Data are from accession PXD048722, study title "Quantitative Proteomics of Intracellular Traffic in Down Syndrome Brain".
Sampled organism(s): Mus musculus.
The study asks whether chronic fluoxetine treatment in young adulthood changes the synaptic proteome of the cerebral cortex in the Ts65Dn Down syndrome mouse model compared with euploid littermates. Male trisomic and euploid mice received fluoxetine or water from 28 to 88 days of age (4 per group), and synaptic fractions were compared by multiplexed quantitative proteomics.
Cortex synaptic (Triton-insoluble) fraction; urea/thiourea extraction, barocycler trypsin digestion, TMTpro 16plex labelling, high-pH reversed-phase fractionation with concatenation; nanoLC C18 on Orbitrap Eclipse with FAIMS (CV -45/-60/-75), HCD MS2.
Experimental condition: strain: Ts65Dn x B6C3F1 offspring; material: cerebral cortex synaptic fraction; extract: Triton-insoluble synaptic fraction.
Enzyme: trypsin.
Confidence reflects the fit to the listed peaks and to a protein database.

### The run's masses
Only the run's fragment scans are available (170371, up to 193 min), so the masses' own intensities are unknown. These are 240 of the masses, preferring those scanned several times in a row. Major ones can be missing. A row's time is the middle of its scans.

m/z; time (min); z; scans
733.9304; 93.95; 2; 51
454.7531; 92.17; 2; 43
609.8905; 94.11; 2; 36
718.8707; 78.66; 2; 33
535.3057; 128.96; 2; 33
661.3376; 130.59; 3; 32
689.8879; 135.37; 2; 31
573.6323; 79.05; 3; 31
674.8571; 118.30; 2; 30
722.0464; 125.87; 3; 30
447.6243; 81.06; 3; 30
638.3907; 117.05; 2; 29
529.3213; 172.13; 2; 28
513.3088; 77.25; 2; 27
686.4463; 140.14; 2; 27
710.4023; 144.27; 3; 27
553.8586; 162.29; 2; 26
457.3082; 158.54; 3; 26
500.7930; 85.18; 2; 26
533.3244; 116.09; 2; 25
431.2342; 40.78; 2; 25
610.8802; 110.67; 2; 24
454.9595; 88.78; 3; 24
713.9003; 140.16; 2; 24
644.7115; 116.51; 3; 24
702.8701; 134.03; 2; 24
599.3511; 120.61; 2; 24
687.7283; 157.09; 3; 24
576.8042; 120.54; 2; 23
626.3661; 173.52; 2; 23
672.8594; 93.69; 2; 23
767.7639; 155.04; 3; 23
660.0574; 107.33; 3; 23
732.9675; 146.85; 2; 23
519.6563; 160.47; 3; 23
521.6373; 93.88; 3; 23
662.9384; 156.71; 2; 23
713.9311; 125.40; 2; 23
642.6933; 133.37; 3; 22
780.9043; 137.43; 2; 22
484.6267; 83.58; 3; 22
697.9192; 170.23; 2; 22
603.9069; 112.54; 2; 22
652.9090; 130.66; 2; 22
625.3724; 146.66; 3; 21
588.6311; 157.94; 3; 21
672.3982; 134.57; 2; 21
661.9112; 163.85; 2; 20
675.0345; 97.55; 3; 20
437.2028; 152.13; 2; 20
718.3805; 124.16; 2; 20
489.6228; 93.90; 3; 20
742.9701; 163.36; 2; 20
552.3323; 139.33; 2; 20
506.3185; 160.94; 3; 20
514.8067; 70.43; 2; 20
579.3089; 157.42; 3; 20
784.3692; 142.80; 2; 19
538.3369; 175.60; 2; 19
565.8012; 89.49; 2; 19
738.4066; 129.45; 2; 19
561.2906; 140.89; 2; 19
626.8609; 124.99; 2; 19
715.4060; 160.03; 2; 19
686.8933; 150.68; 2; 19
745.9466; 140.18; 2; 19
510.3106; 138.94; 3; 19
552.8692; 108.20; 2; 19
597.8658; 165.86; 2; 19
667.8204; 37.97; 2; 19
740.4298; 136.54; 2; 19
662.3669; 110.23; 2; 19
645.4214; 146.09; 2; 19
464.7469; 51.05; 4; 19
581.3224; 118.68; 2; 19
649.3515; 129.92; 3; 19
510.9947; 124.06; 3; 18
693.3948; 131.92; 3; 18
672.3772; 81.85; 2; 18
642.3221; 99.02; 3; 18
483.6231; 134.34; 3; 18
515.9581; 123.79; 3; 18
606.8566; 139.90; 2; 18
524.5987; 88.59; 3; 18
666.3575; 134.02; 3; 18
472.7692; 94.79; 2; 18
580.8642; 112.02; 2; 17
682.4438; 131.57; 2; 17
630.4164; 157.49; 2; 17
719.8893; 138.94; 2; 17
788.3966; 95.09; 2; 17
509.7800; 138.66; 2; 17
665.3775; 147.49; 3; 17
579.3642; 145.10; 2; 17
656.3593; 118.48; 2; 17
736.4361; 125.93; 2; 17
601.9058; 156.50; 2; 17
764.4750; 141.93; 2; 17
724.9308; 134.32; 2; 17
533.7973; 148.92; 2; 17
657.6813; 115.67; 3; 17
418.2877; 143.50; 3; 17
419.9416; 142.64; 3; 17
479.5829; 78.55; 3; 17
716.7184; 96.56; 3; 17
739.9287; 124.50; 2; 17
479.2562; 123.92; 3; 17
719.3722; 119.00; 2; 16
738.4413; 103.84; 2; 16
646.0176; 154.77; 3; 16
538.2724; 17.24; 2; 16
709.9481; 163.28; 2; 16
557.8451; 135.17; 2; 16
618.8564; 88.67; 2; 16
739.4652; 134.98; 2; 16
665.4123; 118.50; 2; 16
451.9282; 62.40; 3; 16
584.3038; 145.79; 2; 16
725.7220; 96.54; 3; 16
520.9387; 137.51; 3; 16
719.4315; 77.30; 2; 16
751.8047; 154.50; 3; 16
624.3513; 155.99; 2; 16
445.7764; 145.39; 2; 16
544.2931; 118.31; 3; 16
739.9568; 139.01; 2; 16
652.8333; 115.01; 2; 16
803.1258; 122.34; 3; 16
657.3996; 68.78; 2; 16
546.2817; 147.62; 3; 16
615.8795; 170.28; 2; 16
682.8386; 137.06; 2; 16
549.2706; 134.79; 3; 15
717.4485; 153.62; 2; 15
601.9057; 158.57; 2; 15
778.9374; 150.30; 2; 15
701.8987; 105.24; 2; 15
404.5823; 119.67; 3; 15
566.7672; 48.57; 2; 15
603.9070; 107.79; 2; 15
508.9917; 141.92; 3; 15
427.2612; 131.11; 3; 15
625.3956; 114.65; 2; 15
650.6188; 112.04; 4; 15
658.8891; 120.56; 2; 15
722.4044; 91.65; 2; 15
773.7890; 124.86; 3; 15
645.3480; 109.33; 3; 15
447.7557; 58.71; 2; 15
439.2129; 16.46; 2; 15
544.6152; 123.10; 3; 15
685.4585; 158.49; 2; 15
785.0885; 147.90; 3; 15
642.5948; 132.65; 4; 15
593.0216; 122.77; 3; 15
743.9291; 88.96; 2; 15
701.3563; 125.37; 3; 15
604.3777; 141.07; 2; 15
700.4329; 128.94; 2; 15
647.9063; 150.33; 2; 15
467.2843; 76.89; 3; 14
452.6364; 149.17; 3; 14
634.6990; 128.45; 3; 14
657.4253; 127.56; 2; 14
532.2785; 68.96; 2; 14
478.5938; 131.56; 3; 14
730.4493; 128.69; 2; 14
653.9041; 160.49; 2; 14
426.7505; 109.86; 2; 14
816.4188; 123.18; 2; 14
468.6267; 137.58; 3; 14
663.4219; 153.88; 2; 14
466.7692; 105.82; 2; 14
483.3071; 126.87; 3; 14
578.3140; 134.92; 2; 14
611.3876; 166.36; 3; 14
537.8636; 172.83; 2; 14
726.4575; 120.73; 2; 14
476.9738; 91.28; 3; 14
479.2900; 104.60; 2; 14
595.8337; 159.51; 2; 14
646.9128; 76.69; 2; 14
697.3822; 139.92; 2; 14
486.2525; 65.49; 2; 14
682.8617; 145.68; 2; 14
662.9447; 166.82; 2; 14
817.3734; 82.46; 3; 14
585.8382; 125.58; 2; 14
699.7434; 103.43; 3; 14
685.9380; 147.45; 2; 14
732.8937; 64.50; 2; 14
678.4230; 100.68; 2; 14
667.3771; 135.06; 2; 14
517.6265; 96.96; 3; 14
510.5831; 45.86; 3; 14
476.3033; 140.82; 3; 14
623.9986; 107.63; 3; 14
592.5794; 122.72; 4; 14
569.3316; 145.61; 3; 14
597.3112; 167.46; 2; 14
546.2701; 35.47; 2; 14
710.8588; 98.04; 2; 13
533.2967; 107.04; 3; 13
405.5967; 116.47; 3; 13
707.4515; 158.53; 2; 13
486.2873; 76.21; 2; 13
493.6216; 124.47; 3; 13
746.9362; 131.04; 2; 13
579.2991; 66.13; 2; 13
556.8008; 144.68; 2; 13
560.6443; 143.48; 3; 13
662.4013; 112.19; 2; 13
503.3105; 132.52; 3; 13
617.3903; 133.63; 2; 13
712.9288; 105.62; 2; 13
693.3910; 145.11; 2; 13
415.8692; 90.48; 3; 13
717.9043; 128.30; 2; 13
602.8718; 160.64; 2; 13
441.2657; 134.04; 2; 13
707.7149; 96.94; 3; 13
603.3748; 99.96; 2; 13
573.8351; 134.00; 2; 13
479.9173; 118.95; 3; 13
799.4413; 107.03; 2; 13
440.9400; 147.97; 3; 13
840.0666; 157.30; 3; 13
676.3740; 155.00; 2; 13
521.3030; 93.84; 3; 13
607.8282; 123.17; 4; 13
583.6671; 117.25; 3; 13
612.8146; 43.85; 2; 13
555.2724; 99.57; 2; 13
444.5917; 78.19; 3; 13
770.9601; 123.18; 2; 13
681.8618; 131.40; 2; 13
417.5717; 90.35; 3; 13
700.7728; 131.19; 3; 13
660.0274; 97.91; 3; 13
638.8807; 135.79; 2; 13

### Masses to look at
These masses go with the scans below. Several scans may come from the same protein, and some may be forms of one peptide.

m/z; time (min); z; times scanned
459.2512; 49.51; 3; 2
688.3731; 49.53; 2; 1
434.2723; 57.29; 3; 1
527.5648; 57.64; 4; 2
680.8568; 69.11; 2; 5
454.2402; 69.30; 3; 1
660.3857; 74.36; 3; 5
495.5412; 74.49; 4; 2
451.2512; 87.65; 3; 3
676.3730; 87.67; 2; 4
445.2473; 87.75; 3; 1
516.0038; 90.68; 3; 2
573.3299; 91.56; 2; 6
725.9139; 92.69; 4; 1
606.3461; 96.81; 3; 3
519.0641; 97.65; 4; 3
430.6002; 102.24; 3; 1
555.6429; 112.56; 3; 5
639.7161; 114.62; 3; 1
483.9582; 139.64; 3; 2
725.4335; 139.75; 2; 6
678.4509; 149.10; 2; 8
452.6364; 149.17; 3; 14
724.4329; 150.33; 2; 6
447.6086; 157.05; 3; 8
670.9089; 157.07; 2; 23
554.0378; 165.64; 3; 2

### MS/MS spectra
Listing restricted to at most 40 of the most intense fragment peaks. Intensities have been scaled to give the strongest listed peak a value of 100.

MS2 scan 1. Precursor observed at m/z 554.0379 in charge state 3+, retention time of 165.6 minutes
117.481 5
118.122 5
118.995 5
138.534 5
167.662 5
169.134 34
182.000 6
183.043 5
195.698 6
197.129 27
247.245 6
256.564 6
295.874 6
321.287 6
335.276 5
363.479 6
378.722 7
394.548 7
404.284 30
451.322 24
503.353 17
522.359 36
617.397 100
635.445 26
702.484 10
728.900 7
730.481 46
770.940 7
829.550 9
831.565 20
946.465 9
Interpreted peaks: y1 = 451.322; y2 = 522.359; y3 = 635.445; y5 = 831.565; b1 = 404.284; b2 = 503.353; b3 = 617.397; b4 = 730.481; b5 = 829.550; a4 = 702.484; internal VP-CO = 169.134; internal VP = 197.129
Hits:
1) [TMTpro]-VVNIVPVIAK[TMTpro] (confidence 99%)
Protein: Septin-9 (Septin9, Q80UG5)

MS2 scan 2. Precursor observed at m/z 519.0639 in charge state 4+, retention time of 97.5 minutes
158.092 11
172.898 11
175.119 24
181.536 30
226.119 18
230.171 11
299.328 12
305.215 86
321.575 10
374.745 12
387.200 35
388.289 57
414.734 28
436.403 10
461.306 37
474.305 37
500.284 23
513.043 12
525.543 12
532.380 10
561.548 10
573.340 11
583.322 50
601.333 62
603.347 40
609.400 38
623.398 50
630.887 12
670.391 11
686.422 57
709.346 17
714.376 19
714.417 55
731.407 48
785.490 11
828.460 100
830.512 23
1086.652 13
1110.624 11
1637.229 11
Interpreted peaks: y1 = 175.119; y4 = 474.305; y5 = 603.347; y6 = 731.407; y7 = 828.460; y7++ = 414.734; y8++ = 630.887; b3 = 387.200; b4 = 500.284; b5 = 601.333; b6 = 714.417; b8++ = 623.398; y1-NH3 = 158.092; y6-NH3 = 714.376; b5-H2O = 583.322; a5 = 573.340; a6 = 686.422; internal PQ = 226.119; internal VK[TMTpro] = 532.380; intact tag = 305.215
Hits:
1) RTEITIVK[TMTpro]PQESVLR (confidence 99%)
Protein: Septin-9 (Septin9, Q80UG5)

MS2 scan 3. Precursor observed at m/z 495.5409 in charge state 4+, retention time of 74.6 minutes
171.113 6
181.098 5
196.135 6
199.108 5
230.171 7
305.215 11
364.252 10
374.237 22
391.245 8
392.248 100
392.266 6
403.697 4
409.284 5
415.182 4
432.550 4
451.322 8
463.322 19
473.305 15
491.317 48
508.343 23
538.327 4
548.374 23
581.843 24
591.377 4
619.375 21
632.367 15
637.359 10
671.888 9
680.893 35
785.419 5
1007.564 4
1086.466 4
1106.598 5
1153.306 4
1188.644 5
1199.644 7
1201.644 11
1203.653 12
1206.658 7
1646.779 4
Interpreted peaks: y1 = 451.322; y2 = 548.374; y4++ = 409.284; y6++ = 538.327; y7++ = 581.843; y8++ = 632.367; y9++ = 680.893; b1 = 392.248; b2 = 491.317; b3 = 619.375; y9-H2O++ = 671.888; b2-H2O = 473.305; a1 = 364.252; a2 = 463.322; a3 = 591.377; internal PT-CO = 171.113; internal PT-H2O = 181.098; internal PT = 199.108; internal PTSE = 415.182; intact tag = 305.215
Hits:
1) [TMTpro]-SVQPTSEERIPK[TMTpro] (confidence 99%)
Protein: Septin-9 (Septin9, Q80UG5)

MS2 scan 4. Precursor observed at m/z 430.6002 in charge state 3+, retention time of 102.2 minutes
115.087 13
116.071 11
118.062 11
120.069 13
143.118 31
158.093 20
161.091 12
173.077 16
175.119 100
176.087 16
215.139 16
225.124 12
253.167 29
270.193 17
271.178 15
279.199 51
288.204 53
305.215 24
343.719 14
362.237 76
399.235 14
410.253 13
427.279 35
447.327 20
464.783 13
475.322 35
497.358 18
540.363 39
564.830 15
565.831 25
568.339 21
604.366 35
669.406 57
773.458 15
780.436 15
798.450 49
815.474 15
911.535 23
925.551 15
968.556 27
Interpreted peaks: y1 = 175.119; y2 = 288.204; y4++ = 279.199; y5++ = 343.719; y6 = 815.474; y7++ = 464.783; b1 = 362.237; b2 = 475.322; b3 = 604.366; y1-NH3 = 158.093; y2-H2O = 270.193; y2-NH3 = 271.178; y3-NH3 = 427.279; y4-NH3 = 540.363; y5-NH3 = 669.406; y6-NH3 = 798.450; y6-H2O++ = 399.235; y7-NH3 = 911.535; a2 = 447.327; intact tag = 305.215
Hits:
1) [TMTpro]-GLEELRLR (confidence 99%)
Protein: Serine/threonine-protein phosphatase 2A 56 kDa regulatory subunit beta isoform (Ppp2r5b, Q6PD28)

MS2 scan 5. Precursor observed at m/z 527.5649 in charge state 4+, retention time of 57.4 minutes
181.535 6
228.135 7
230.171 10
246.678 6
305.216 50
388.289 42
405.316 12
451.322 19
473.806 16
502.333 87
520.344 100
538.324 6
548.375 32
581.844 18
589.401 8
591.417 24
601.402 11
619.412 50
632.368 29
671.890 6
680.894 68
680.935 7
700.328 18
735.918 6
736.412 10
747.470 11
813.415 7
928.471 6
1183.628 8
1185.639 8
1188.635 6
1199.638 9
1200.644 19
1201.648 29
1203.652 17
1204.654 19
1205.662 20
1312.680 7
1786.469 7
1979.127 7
Against scan 3, the neutral mass is about 128.10 Da heavier. The peaks in common include scan 3's y1, y2, y6++, y7++, y8++ and y9++. Shifted by that mass: that scan's b1 to 520.344 (b2 here), b2 to 619.412 (b3 here), b3 to 747.470 (b4 here).
Interpreted peaks: y1 = 451.322; y2 = 548.375; y5++ = 473.806; y6++ = 538.324; y7++ = 581.844; y8++ = 632.368; y9++ = 680.894; b2 = 520.344; b3 = 619.412; b4 = 747.470; y9-H2O++ = 671.890; y10-H2O++ = 735.918; y10-NH3++ = 736.412; b2-H2O = 502.333; b3-H2O = 601.402; a1 = 405.316; a3 = 591.417; internal VQ = 228.135; internal PTSEER = 700.328; intact tag = 305.216
Hits:
1) K[TMTpro]SVQPTSEERIPK[TMTpro] (confidence 99%)
Protein: Septin-9 (Septin9, Q80UG5)

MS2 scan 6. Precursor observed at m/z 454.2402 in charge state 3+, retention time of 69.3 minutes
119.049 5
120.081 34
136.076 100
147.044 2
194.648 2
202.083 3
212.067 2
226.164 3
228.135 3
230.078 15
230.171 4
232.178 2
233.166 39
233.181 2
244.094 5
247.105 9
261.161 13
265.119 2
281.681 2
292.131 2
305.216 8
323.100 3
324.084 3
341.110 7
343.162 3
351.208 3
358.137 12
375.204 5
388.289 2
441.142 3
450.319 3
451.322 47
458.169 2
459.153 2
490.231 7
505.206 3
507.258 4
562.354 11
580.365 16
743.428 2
Interpreted peaks: y1 = 451.322; y1++ = 226.164; y2 = 580.365; y3 = 743.428; b2 = 261.161; b3 = 375.204; b4 = 490.231; y2-H2O = 562.354; y2-H2O++ = 281.681; a2 = 233.166; internal ND-CO = 202.083; internal IN = 228.135; internal ND = 230.078; internal DQ = 244.094; internal QY = 292.131; internal IND = 343.162; internal NDQ = 358.137; imm F = 120.081; imm Y = 136.076; intact tag = 305.216
Hits:
1) FINDQYEK[TMTpro] (confidence 99%)
Protein: Septin-9 (Septin9, Q80UG5)

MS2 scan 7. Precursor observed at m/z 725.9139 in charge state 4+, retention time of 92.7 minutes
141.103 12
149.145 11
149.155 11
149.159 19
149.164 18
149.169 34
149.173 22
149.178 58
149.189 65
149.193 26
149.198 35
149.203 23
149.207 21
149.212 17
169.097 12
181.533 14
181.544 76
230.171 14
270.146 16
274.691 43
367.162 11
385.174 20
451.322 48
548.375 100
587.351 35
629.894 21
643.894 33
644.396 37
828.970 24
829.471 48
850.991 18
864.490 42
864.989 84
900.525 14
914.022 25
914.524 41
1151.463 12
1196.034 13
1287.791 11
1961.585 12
Interpreted peaks: y1 = 451.322; y2 = 548.375; y2++ = 274.691; b8++ = 587.351; b9++ = 643.894; b13++ = 828.970; b14++ = 864.490; b15++ = 914.022; internal TPA = 270.146; internal PATD = 385.174; b9++ M+1 = 644.396; b13++ M+1 = 829.471; b14++ M+1 = 864.989; b15++ M+1 = 914.524
Hits:
1) RVETPASK[TMTpro]IPEGSAVPATDAAPK[TMTpro] (confidence 90%)
Protein: Septin-9 (Septin9, Q80UG5)

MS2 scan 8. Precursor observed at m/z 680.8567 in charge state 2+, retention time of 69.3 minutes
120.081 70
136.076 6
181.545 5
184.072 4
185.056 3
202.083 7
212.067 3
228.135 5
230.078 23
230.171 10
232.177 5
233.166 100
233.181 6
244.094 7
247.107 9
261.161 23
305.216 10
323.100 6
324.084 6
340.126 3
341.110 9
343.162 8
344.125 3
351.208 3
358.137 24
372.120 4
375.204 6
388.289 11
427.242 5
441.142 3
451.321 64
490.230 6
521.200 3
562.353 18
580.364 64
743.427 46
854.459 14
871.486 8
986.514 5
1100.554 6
Same neutral mass as scan 6, at another charge and at about the same time. The peaks in common include that scan's b2, b3, b4, y1, y2 and y3.
Interpreted peaks: y1 = 451.321; y2 = 580.364; y3 = 743.427; y4 = 871.486; y5 = 986.514; y6 = 1100.554; b2 = 261.161; b3 = 375.204; b4 = 490.230; y2-H2O = 562.353; y4-NH3 = 854.459; y4-H2O++ = 427.242; a2 = 233.166; internal ND-CO = 202.083; internal IN = 228.135; internal ND = 230.078; internal DQ = 244.094; internal IND = 343.162; internal NDQ = 358.137; internal NDQY = 521.200; imm F = 120.081; imm Y = 136.076; intact tag = 305.216
Hits:
1) FINDQYEK[TMTpro] (confidence 99%)
Protein: Septin-9 (Septin9, Q80UG5)

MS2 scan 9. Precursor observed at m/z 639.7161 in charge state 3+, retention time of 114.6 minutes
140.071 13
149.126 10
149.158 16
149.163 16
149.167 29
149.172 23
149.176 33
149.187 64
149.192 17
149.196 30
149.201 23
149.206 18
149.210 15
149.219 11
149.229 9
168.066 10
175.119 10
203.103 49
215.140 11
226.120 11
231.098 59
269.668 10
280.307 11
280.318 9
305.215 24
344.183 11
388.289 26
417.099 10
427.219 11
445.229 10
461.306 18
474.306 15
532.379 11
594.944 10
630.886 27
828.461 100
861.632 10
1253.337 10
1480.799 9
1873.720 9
Relative to scan 2, this peptide measures about 156.10 Da lighter. Shared peaks include scan 2's y1, y4, y7 and y8++. Shifted by that mass: that scan's b3 to 231.098 (b2 here), b4 to 344.183 (b3 here), b5 to 445.229 (b4 here).
Interpreted peaks: y1 = 175.119; y4 = 474.306; y7 = 828.461; y8++ = 630.886; b2 = 231.098; b3 = 344.183; b4 = 445.229; b4-H2O = 427.219; a2 = 203.103; intact tag = 305.215
Hits:
1) TEITIVK[TMTpro]PQESVLR (confidence 99%)
Protein: Septin-9 (Septin9, Q80UG5)

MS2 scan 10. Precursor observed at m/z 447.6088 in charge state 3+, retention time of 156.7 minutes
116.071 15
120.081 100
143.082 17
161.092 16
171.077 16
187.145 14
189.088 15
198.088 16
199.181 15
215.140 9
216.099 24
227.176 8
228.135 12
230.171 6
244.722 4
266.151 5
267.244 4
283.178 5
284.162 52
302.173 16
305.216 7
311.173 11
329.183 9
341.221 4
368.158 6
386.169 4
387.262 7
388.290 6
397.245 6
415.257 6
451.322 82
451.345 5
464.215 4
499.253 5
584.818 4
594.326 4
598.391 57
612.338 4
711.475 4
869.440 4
Interpreted peaks: y1 = 451.322; y2 = 598.391; y3 = 711.475; b2 = 189.088; b3 = 302.173; b4 = 415.257; b2-H2O = 171.077; b3-H2O = 284.162; b4-H2O = 397.245; b6-H2O = 612.338; a2 = 161.092; a4 = 387.262; internal TL-CO = 187.145; internal NT-H2O = 198.088; internal LI-CO = 199.181; internal TL = 215.140; internal NT = 216.099; internal LI = 227.176; internal IN = 228.135; internal INT-H2O = 311.173; internal INT = 329.183; internal LIN = 341.221; imm F = 120.081; intact tag = 305.216
Hits:
1) STLINTLFK[TMTpro] (confidence 99%)
Protein: Septin-9 (Septin9, Q80UG5)

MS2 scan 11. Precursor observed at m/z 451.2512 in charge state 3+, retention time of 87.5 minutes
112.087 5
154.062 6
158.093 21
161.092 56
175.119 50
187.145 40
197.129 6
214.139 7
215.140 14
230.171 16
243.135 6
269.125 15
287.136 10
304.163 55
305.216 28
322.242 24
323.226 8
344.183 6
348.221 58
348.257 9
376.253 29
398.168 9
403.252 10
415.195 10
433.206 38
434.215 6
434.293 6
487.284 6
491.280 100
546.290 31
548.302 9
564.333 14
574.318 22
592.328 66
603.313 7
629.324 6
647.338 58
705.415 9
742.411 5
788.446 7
Interpreted peaks: y1 = 175.119; y2 = 304.163; y3 = 433.206; y4 = 546.290; y5 = 647.338; b1 = 376.253; b2 = 491.280; b3 = 592.328; b4 = 705.415; y1-NH3 = 158.093; y2-NH3 = 287.136; y3-H2O = 415.195; y5-H2O = 629.324; y6-H2O = 742.411; b3-H2O = 574.318; b5-H2O = 788.446; a1 = 348.257; a3 = 564.333; internal TL-CO = 187.145; internal TL-H2O = 197.129; internal TL = 215.140; internal LE = 243.135; internal TLE = 344.183; imm R-NH3 = 112.087; intact tag = 305.216
Hits:
1) [TMTpro]-ADTLTLEER (confidence 99%)
Protein: Septin-9 (Septin9, Q80UG5)

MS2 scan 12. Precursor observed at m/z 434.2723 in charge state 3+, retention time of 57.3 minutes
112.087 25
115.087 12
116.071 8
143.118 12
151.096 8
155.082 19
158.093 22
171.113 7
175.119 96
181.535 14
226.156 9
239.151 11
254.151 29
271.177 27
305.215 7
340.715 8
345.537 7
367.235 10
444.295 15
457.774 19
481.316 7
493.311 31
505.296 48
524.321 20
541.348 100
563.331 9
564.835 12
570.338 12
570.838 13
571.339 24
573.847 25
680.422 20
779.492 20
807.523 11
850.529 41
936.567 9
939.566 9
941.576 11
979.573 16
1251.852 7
Interpreted peaks: y1 = 175.119; y4 = 444.295; y5 = 541.348; y5++ = 271.177; b2 = 505.296; b6++ = 457.774; y1-NH3 = 158.093; y5-NH3 = 524.321; y6-NH3 = 680.422; y6-NH3++ = 340.715; y7-NH3 = 779.492; y8-NH3 = 850.529; internal AV-CO = 143.118; internal PG = 155.082; internal AV = 171.113; internal PGV = 254.151; internal PGVL = 367.235; imm R-NH3 = 112.087; intact tag = 305.215
Hits:
1) [TMTpro]-EAVRPGVLR (confidence 90%)
Protein: 2-aminoethanethiol dioxygenase (Ado, Q6PDY2)

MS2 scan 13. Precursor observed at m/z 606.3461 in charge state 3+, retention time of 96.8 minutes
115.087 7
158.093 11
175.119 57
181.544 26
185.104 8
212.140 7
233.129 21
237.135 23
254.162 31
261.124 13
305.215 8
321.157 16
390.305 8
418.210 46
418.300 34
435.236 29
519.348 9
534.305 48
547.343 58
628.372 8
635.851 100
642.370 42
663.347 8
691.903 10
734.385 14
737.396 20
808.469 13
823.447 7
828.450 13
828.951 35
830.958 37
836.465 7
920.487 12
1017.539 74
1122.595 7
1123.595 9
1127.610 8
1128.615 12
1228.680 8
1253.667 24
Interpreted peaks: y1 = 175.119; y3 = 435.236; y4 = 534.305; y5 = 663.347; y6 = 734.385; y8 = 920.487; y9 = 1017.539; y11++ = 635.851; b1 = 418.300; b2 = 547.343; b9++ = 642.370; b10++ = 691.903; y1-NH3 = 158.093; y2-NH3 = 321.157; y3-NH3 = 418.210; y11-NH3 = 1253.667; a1 = 390.305; a2 = 519.348; internal PY-CO = 233.129; internal PR = 254.162; internal PY = 261.124; intact tag = 305.215
Hits:
1) [TMTpro]-LEPRPSVAEVPYR (confidence 99%)
Protein: Septin-9 (Septin9, Q80UG5)

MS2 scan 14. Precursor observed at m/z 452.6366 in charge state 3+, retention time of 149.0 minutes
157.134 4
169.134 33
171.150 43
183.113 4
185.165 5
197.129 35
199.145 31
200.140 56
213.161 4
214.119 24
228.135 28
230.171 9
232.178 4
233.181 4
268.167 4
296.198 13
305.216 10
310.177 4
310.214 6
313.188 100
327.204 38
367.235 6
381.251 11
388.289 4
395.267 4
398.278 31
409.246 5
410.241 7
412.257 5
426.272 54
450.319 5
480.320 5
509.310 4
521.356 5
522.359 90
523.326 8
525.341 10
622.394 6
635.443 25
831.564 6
Relative to scan 1, the neutral mass is about 304.20 Da lighter. The peaks in common include that scan's y2, y3 and y5. Shifted by that mass: that scan's b2 to 199.145, b3 to 313.188, b4 to 426.272, b5 to 525.341.
Interpreted peaks: y2 = 522.359; y3 = 635.443; y5 = 831.564; b2 = 199.145; b3 = 313.188; b4 = 426.272; b5 = 525.341; b6 = 622.394; b4-NH3 = 409.246; a2 = 171.150; a4 = 398.278; internal VP-CO = 169.134; internal IV-CO = 185.165; internal VP = 197.129; internal NI-CO = 200.140; internal IV = 213.161; internal VN = 214.119; internal NI = 228.135; internal VPV = 296.198; internal IVP = 310.214; internal VNI = 327.204; internal PVIA = 381.251; intact tag = 305.216
Hits:
1) VVNIVPVIAK[TMTpro] (confidence 99%)
Protein: Septin-9 (Septin9, Q80UG5)

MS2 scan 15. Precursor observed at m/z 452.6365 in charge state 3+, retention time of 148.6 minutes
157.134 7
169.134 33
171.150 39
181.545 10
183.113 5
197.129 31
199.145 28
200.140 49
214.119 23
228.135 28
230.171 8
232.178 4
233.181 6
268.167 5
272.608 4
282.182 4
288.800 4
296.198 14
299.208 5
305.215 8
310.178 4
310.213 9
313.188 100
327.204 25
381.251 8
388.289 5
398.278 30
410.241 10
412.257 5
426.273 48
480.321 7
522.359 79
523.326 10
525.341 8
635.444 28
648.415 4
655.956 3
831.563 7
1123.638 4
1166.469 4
The same precursor as scan 14 and at about the same time. The peaks in common include scan 14's b2, b3, b4, b5, y2, y3 and y5.
Interpreted peaks: y2 = 522.359; y3 = 635.444; y5 = 831.563; b2 = 199.145; b3 = 313.188; b4 = 426.273; b5 = 525.341; a2 = 171.150; a4 = 398.278; internal VP-CO = 169.134; internal VP = 197.129; internal NI-CO = 200.140; internal VN = 214.119; internal NI = 228.135; internal VPV = 296.198; internal IVP = 310.213; internal VNI = 327.204; internal PVIA = 381.251; intact tag = 305.215
Hits:
1) VVNIVPVIAK[TMTpro] (confidence 99%)
Protein: Septin-9 (Septin9, Q80UG5)

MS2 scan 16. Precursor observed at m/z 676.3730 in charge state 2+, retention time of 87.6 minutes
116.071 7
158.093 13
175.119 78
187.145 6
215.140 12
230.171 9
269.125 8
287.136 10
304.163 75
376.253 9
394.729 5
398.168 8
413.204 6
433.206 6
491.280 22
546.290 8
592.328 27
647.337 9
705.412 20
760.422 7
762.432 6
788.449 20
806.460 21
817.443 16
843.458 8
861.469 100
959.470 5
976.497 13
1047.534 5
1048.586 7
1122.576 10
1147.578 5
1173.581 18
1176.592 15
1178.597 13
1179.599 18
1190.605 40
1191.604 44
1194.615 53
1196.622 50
Same neutral mass as scan 11, at another charge and at about the same time. The peaks in common include scan 11's b2, b3, b4, y1, y2, y3, y4 and y5.
Interpreted peaks: y1 = 175.119; y2 = 304.163; y3 = 433.206; y4 = 546.290; y5 = 647.337; y6 = 760.422; y7 = 861.469; y8 = 976.497; b1 = 376.253; b2 = 491.280; b3 = 592.328; b4 = 705.412; b5 = 806.460; b7 = 1048.586; y1-NH3 = 158.093; y2-NH3 = 287.136; y7-H2O = 843.458; y8-NH3 = 959.470; b5-H2O = 788.449; internal TL-CO = 187.145; internal TL = 215.140
Hits:
1) [TMTpro]-ADTLTLEER (confidence 99%)
Protein: Septin-9 (Septin9, Q80UG5)

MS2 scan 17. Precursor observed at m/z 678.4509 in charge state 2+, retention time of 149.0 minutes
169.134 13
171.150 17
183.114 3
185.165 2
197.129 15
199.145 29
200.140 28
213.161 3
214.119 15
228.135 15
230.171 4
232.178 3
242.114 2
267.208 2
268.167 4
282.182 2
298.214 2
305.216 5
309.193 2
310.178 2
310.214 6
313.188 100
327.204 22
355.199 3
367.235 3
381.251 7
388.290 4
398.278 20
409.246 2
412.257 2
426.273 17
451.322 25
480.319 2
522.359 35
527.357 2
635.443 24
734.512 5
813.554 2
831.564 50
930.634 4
The same neutral mass as scan 15, at another charge and at about the same time. Recurring here: scan 15's b2, b3, b4, y2, y3 and y5.
Interpreted peaks: y1 = 451.322; y2 = 522.359; y3 = 635.443; y4 = 734.512; y5 = 831.564; y6 = 930.634; b2 = 199.145; b3 = 313.188; b4 = 426.273; b4-NH3 = 409.246; a2 = 171.150; a4 = 398.278; internal VP-CO = 169.134; internal IV-CO = 185.165; internal VP = 197.129; internal NI-CO = 200.140; internal IV = 213.161; internal VN = 214.119; internal NI = 228.135; internal IVP = 310.214; internal VNI = 327.204; internal PVIA = 381.251; intact tag = 305.216
Hits:
1) VVNIVPVIAK[TMTpro] (confidence 99%)
Protein: Septin-9 (Septin9, Q80UG5)

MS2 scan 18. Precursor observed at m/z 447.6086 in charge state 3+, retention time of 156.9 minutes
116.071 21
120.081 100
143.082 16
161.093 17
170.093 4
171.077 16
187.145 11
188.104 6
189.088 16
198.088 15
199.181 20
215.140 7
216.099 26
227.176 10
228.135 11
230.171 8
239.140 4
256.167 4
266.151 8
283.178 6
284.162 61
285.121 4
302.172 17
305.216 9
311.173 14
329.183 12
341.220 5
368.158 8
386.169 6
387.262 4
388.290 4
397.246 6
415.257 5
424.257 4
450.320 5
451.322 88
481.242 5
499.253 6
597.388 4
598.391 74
The same precursor as scan 10 and at about the same time. The peaks in common include that scan's b2, b3, b4, y1 and y2.
Interpreted peaks: y1 = 451.322; y2 = 598.391; b2 = 189.088; b3 = 302.172; b4 = 415.257; b2-H2O = 171.077; b3-H2O = 284.162; b4-H2O = 397.246; a2 = 161.093; a4 = 387.262; internal TL-CO = 187.145; internal NT-CO = 188.104; internal NT-H2O = 198.088; internal LI-CO = 199.181; internal TL = 215.140; internal NT = 216.099; internal LI = 227.176; internal IN = 228.135; internal INT-H2O = 311.173; internal INT = 329.183; internal LIN = 341.220; imm F = 120.081; intact tag = 305.216
Hits:
1) STLINTLFK[TMTpro] (confidence 99%)
Protein: Septin-9 (Septin9, Q80UG5)

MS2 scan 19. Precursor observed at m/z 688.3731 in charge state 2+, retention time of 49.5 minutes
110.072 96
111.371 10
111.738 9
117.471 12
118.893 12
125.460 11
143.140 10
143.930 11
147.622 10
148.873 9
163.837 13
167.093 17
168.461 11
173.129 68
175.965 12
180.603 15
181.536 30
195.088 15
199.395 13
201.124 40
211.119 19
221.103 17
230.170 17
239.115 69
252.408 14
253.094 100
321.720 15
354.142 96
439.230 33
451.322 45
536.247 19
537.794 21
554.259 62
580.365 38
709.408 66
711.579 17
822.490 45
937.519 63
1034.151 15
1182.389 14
Interpreted peaks: y1 = 451.322; y2 = 580.365; y3 = 709.408; y4 = 822.490; y5 = 937.519; y6++ = 537.794; b2 = 201.124; b4 = 439.230; b5 = 554.259; b5-H2O = 536.247; a2 = 173.129; internal TH-CO = 211.119; internal TH-H2O = 221.103; internal TH = 239.115; internal HD = 253.094; internal THD = 354.142; imm H = 110.072
Hits:
1) SITHDIEEK[TMTpro] (confidence 99%)
Protein: Septin-9 (Septin9, Q80UG5)

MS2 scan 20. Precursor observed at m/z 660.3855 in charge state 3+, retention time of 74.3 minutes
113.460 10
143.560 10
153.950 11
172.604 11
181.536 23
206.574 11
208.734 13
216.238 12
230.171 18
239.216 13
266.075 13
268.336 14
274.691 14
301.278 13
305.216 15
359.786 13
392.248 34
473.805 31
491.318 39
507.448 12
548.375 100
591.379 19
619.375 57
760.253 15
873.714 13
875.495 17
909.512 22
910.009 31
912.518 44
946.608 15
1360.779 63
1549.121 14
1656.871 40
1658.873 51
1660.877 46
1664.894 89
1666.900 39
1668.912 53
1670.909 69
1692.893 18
The same neutral mass as scan 3, at another charge and at about the same time. Shared peaks include that scan's b1, b2, b3 and y2.
Interpreted peaks: y2 = 548.375; y2++ = 274.691; y5 = 946.608; y5++ = 473.805; y9 = 1360.779; b1 = 392.248; b2 = 491.318; b3 = 619.375; a3 = 591.379; intact tag = 305.216
Hits:
1) [TMTpro]-SVQPTSEERIPK[TMTpro] (confidence 90%)
Protein: Septin-9 (Septin9, Q80UG5)

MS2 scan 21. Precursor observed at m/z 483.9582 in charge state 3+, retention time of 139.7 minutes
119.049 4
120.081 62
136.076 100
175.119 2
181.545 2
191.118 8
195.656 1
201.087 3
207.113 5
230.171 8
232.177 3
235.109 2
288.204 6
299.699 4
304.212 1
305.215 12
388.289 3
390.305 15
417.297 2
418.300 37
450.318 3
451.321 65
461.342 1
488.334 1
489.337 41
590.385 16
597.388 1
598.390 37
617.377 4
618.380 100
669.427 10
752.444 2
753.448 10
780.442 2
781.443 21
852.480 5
Interpreted peaks: y1 = 451.321; y2 = 598.390; y2++ = 299.699; y3 = 669.427; b1 = 418.300; b2 = 489.337; b3 = 618.380; b4 = 781.443; b5 = 852.480; a1 = 390.305; a2 = 461.342; a3 = 590.385; a4 = 753.448; internal AE = 201.087; internal YA-CO = 207.113; internal YA = 235.109; imm F = 120.081; imm Y = 136.076; intact tag = 305.215
Hits:
1) [TMTpro]-IAEYAFK[TMTpro] (confidence 99%)
Protein: Isocitrate dehydrogenase [NAD] subunit gamma 1, mitochondrial (Idh3g, P70404)

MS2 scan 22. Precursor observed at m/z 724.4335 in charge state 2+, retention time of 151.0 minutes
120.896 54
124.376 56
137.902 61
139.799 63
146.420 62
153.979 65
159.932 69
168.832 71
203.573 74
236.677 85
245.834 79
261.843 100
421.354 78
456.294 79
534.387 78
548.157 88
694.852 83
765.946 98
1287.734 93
Interpreted peaks: y4 = 456.294
Hits:
1) [TMTpro]-QGEIFLLPAR (confidence 60%)
Protein: 3-hydroxyanthranilate 3,4-dioxygenase (Haao, Q78JT3), if the peptide is right

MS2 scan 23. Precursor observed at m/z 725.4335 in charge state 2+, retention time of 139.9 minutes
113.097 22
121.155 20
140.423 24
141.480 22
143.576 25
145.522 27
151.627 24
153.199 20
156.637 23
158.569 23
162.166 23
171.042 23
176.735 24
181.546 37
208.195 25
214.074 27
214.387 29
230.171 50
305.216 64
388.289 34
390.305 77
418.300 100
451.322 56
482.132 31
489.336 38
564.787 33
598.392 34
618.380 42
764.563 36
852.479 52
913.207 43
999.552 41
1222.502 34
The same neutral mass as scan 21, in a different charge state and at about the same time. Shared peaks include that scan's b1, b2, b3, b5, y1 and y2.
Interpreted peaks: y1 = 451.322; y2 = 598.392; b1 = 418.300; b2 = 489.336; b3 = 618.380; b5 = 852.479; b6 = 999.552; a1 = 390.305; intact tag = 305.216
Hits:
1) [TMTpro]-IAEYAFK[TMTpro] (confidence 98%)
Protein: Isocitrate dehydrogenase [NAD] subunit gamma 1, mitochondrial (Idh3g, P70404)

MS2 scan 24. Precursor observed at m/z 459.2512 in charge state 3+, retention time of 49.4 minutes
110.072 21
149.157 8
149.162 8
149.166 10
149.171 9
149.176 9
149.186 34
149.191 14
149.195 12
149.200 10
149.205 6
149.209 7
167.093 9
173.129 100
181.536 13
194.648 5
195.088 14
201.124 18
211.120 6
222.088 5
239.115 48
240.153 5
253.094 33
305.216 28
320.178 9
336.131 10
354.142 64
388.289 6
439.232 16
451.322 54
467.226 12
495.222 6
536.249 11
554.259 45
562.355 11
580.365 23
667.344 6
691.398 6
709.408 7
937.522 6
Same neutral mass as scan 19, in a different charge state and at about the same time. Recurring here: scan 19's b2, b4, b5, y1, y2, y3 and y5.
Interpreted peaks: y1 = 451.322; y2 = 580.365; y3 = 709.408; y5 = 937.522; b2 = 201.124; b4 = 439.232; b5 = 554.259; b6 = 667.344; y2-H2O = 562.355; y3-H2O = 691.398; b5-H2O = 536.249; a2 = 173.129; internal TH-CO = 211.120; internal TH = 239.115; internal HD = 253.094; internal THD-H2O = 336.131; internal THD = 354.142; internal ITHD = 467.226; internal HDIE = 495.222; imm H = 110.072; intact tag = 305.216
Hits:
1) SITHDIEEK[TMTpro] (confidence 99%)
Protein: Septin-9 (Septin9, Q80UG5)

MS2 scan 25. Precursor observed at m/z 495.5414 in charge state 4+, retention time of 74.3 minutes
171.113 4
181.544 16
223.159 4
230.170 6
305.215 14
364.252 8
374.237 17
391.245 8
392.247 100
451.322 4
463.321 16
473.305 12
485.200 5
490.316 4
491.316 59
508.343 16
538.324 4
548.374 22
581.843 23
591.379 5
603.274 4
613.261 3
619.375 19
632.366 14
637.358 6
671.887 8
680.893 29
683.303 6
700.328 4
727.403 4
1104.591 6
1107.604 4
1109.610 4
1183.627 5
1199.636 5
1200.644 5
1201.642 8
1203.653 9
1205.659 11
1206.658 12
Same neutral mass as scan 20, at another charge and at about the same time. Recurring here: that scan's b1, b2, b3 and y2.
Interpreted peaks: y1 = 451.322; y2 = 548.374; y6++ = 538.324; y7++ = 581.843; y8++ = 632.366; y9++ = 680.893; b1 = 392.247; b2 = 491.316; b3 = 619.375; y9-H2O++ = 671.887; b2-H2O = 473.305; a1 = 364.252; a2 = 463.321; a3 = 591.379; internal PTSEER = 700.328; intact tag = 305.215
Hits:
1) [TMTpro]-SVQPTSEERIPK[TMTpro] (confidence 99%)
Protein: Septin-9 (Septin9, Q80UG5)

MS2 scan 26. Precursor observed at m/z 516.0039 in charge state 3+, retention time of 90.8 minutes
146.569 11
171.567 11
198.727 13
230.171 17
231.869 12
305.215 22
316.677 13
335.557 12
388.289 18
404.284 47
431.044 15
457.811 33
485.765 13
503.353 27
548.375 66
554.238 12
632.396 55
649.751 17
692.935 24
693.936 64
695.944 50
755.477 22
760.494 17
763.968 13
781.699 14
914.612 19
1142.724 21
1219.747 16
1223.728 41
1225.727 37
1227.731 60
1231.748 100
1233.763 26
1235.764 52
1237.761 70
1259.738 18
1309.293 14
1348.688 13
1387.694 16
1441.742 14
Interpreted peaks: y2 = 548.375; y5 = 914.612; y5++ = 457.811; y7 = 1142.724; b1 = 404.284; b2 = 503.353; b3 = 632.396; intact tag = 305.215
Hits:
1) [TMTpro]-VVEPIRPK[TMTpro] (confidence 90%)
Protein: 2-aminoethanethiol dioxygenase (Ado, Q6PDY2)

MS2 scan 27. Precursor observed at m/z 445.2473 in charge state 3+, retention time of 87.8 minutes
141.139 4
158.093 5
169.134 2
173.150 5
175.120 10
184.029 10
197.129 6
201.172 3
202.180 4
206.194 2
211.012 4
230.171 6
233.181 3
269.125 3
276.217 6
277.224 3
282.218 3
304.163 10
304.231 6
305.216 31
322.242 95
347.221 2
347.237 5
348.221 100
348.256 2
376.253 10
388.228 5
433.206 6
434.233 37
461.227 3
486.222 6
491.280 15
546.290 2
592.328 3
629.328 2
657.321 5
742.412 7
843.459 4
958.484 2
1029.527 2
Relative to scan 16, this peptide measures about 18.01 Da lighter. Shared peaks include that scan's b1, b2, b3, y1, y2, y3 and y4. Moved by the same mass: scan 16's y5 to 629.328, y6 to 742.412, y7 to 843.459, y8 to 958.484.
Interpreted peaks: y1 = 175.120; y2 = 304.163; y3 = 433.206; y4 = 546.290; y5 = 629.328; y6 = 742.412; y7 = 843.459; y8 = 958.484; b1 = 376.253; b2 = 491.280; b3 = 592.328; y1-NH3 = 158.093; a1 = 348.256; intact tag = 305.216
Hits:
1) [TMTpro]-ADTLT[Dehydrated]LEER (confidence 90%)
Protein: Septin-9 (Septin9, Q80UG5)

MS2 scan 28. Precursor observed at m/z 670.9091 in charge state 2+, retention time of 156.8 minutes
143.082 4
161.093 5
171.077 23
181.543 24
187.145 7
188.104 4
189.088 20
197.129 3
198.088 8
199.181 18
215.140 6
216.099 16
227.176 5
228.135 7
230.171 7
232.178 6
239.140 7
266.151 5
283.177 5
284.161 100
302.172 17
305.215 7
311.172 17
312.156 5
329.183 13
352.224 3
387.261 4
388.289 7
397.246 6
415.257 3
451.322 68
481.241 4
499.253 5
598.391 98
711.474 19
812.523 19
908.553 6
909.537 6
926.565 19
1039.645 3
Same neutral mass as scan 18, at another charge and at about the same time. The peaks in common include scan 18's b2, b3, b4, y1 and y2.
Interpreted peaks: y1 = 451.322; y2 = 598.391; y3 = 711.474; y4 = 812.523; y5 = 926.565; y6 = 1039.645; b2 = 189.088; b3 = 302.172; b4 = 415.257; y5-H2O = 908.553; y5-NH3 = 909.537; b2-H2O = 171.077; b3-H2O = 284.161; b4-H2O = 397.246; a2 = 161.093; a4 = 387.261; internal TL-CO = 187.145; internal NT-CO = 188.104; internal TL-H2O = 197.129; internal NT-H2O = 198.088; internal LI-CO = 199.181; internal TL = 215.140; internal NT = 216.099; internal LI = 227.176; internal IN = 228.135; internal INT-H2O = 311.172; internal INT = 329.183; intact tag = 305.215
Hits:
1) STLINTLFK[TMTpro] (confidence 99%)
Protein: Septin-9 (Septin9, Q80UG5)

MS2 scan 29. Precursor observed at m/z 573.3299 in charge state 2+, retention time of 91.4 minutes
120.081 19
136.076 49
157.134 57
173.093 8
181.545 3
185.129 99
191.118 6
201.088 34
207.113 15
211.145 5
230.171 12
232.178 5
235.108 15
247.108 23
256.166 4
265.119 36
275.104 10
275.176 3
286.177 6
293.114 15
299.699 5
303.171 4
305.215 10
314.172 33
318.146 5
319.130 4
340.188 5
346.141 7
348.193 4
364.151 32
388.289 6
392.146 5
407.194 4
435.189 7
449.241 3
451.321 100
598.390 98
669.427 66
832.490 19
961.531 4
Compared with scan 23, this peptide measures about 304.21 Da lighter. The peaks in common include scan 23's y1 and y2. Shifted by that mass: that scan's b2 to 185.129, b3 to 314.172.
Interpreted peaks: y1 = 451.321; y2 = 598.390; y3 = 669.427; y4 = 832.490; y5 = 961.531; b2 = 185.129; b3 = 314.172; a2 = 157.134; a3 = 286.177; internal AE-CO = 173.093; internal AE = 201.088; internal YA-CO = 207.113; internal YA = 235.108; internal EY-CO = 265.119; internal EY-H2O = 275.104; internal EY = 293.114; internal AEY-H2O = 346.141; internal AEY = 364.151; internal AEYA = 435.189; imm F = 120.081; imm Y = 136.076; intact tag = 305.215
Hits:
1) IAEYAFK[TMTpro] (confidence 98%)
Protein: Isocitrate dehydrogenase [NAD] subunit gamma 1, mitochondrial (Idh3g, P70404)

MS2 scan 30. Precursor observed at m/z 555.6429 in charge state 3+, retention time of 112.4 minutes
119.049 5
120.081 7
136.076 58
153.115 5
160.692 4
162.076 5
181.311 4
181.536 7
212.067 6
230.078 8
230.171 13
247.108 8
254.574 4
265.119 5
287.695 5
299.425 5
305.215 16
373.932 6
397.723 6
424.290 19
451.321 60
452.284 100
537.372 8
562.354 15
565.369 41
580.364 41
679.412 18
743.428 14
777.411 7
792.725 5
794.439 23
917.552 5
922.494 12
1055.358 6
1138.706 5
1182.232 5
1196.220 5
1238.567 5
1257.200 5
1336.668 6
Against scan 8, the neutral mass is about 304.21 Da heavier. The peaks in common include that scan's y1, y2 and y3. Shifted by that mass: scan 8's b2 to 565.369, b3 to 679.412, b4 to 794.439.
Interpreted peaks: y1 = 451.321; y2 = 580.364; y3 = 743.428; b1 = 452.284; b2 = 565.369; b3 = 679.412; b4 = 794.439; b5 = 922.494; y2-H2O = 562.354; b4-NH3 = 777.411; a1 = 424.290; a2 = 537.372; internal ND = 230.078; imm F = 120.081; imm Y = 136.076; intact tag = 305.215
Hits:
1) [TMTpro]-FINDQYEK[TMTpro] (confidence 99%)
Protein: Septin-9 (Septin9, Q80UG5)

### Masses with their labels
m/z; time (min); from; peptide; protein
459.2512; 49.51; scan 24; SITHDIEEK[TMTpro]; Septin9
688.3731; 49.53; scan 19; SITHDIEEK[TMTpro]; Septin9
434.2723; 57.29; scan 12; [TMTpro]-EAVRPGVLR; Ado
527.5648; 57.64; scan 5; K[TMTpro]SVQPTSEERIPK[TMTpro]; Septin9
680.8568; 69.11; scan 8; FINDQYEK[TMTpro]; Septin9
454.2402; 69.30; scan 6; FINDQYEK[TMTpro]; Septin9
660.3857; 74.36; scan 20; [TMTpro]-SVQPTSEERIPK[TMTpro]; Septin9
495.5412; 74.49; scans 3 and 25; [TMTpro]-SVQPTSEERIPK[TMTpro]; Septin9
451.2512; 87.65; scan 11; [TMTpro]-ADTLTLEER; Septin9
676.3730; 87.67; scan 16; [TMTpro]-ADTLTLEER; Septin9
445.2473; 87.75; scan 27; [TMTpro]-ADTLT[Dehydrated]LEER; Septin9
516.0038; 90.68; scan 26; [TMTpro]-VVEPIRPK[TMTpro]; Ado
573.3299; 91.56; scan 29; IAEYAFK[TMTpro]; Idh3g
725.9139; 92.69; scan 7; RVETPASK[TMTpro]IPEGSAVPATDAAPK[TMTpro]; Septin9
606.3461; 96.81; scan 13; [TMTpro]-LEPRPSVAEVPYR; Septin9
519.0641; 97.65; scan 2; RTEITIVK[TMTpro]PQESVLR; Septin9
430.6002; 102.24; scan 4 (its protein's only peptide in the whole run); [TMTpro]-GLEELRLR; Ppp2r5b (rests on one peptide)
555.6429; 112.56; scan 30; [TMTpro]-FINDQYEK[TMTpro]; Septin9
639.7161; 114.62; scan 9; TEITIVK[TMTpro]PQESVLR; Septin9
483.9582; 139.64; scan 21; [TMTpro]-IAEYAFK[TMTpro]; Idh3g
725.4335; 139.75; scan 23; [TMTpro]-IAEYAFK[TMTpro]; Idh3g
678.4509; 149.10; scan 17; VVNIVPVIAK[TMTpro]; Septin9
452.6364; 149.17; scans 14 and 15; VVNIVPVIAK[TMTpro]; Septin9
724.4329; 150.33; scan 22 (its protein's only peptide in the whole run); [TMTpro]-QGEIFLLPAR (uncertain); Haao, if the peptide is right (rests on one peptide)
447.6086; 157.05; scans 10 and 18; STLINTLFK[TMTpro]; Septin9
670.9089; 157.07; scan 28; STLINTLFK[TMTpro]; Septin9
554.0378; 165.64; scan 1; [TMTpro]-VVNIVPVIAK[TMTpro]; Septin9

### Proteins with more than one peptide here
- Scans 1, 2, 3, 5, 6, 7, 8, 9, 10, 11, 13, 14, 15, 16, 17, 18, 19, 20, 24, 25, 27, 28 and 30: 11 peptides of Septin-9 (Septin9, Q80UG5). These scans cover residues 150-187, 223-235, 310-318, 324-336, 342-350, 380-387 and 434-452 of its 583 residues.
- Scans 12 and 26: 2 peptides of 2-aminoethanethiol dioxygenase (Ado, Q6PDY2). These scans cover residues 149-157 and 211-218 of its 256 residues.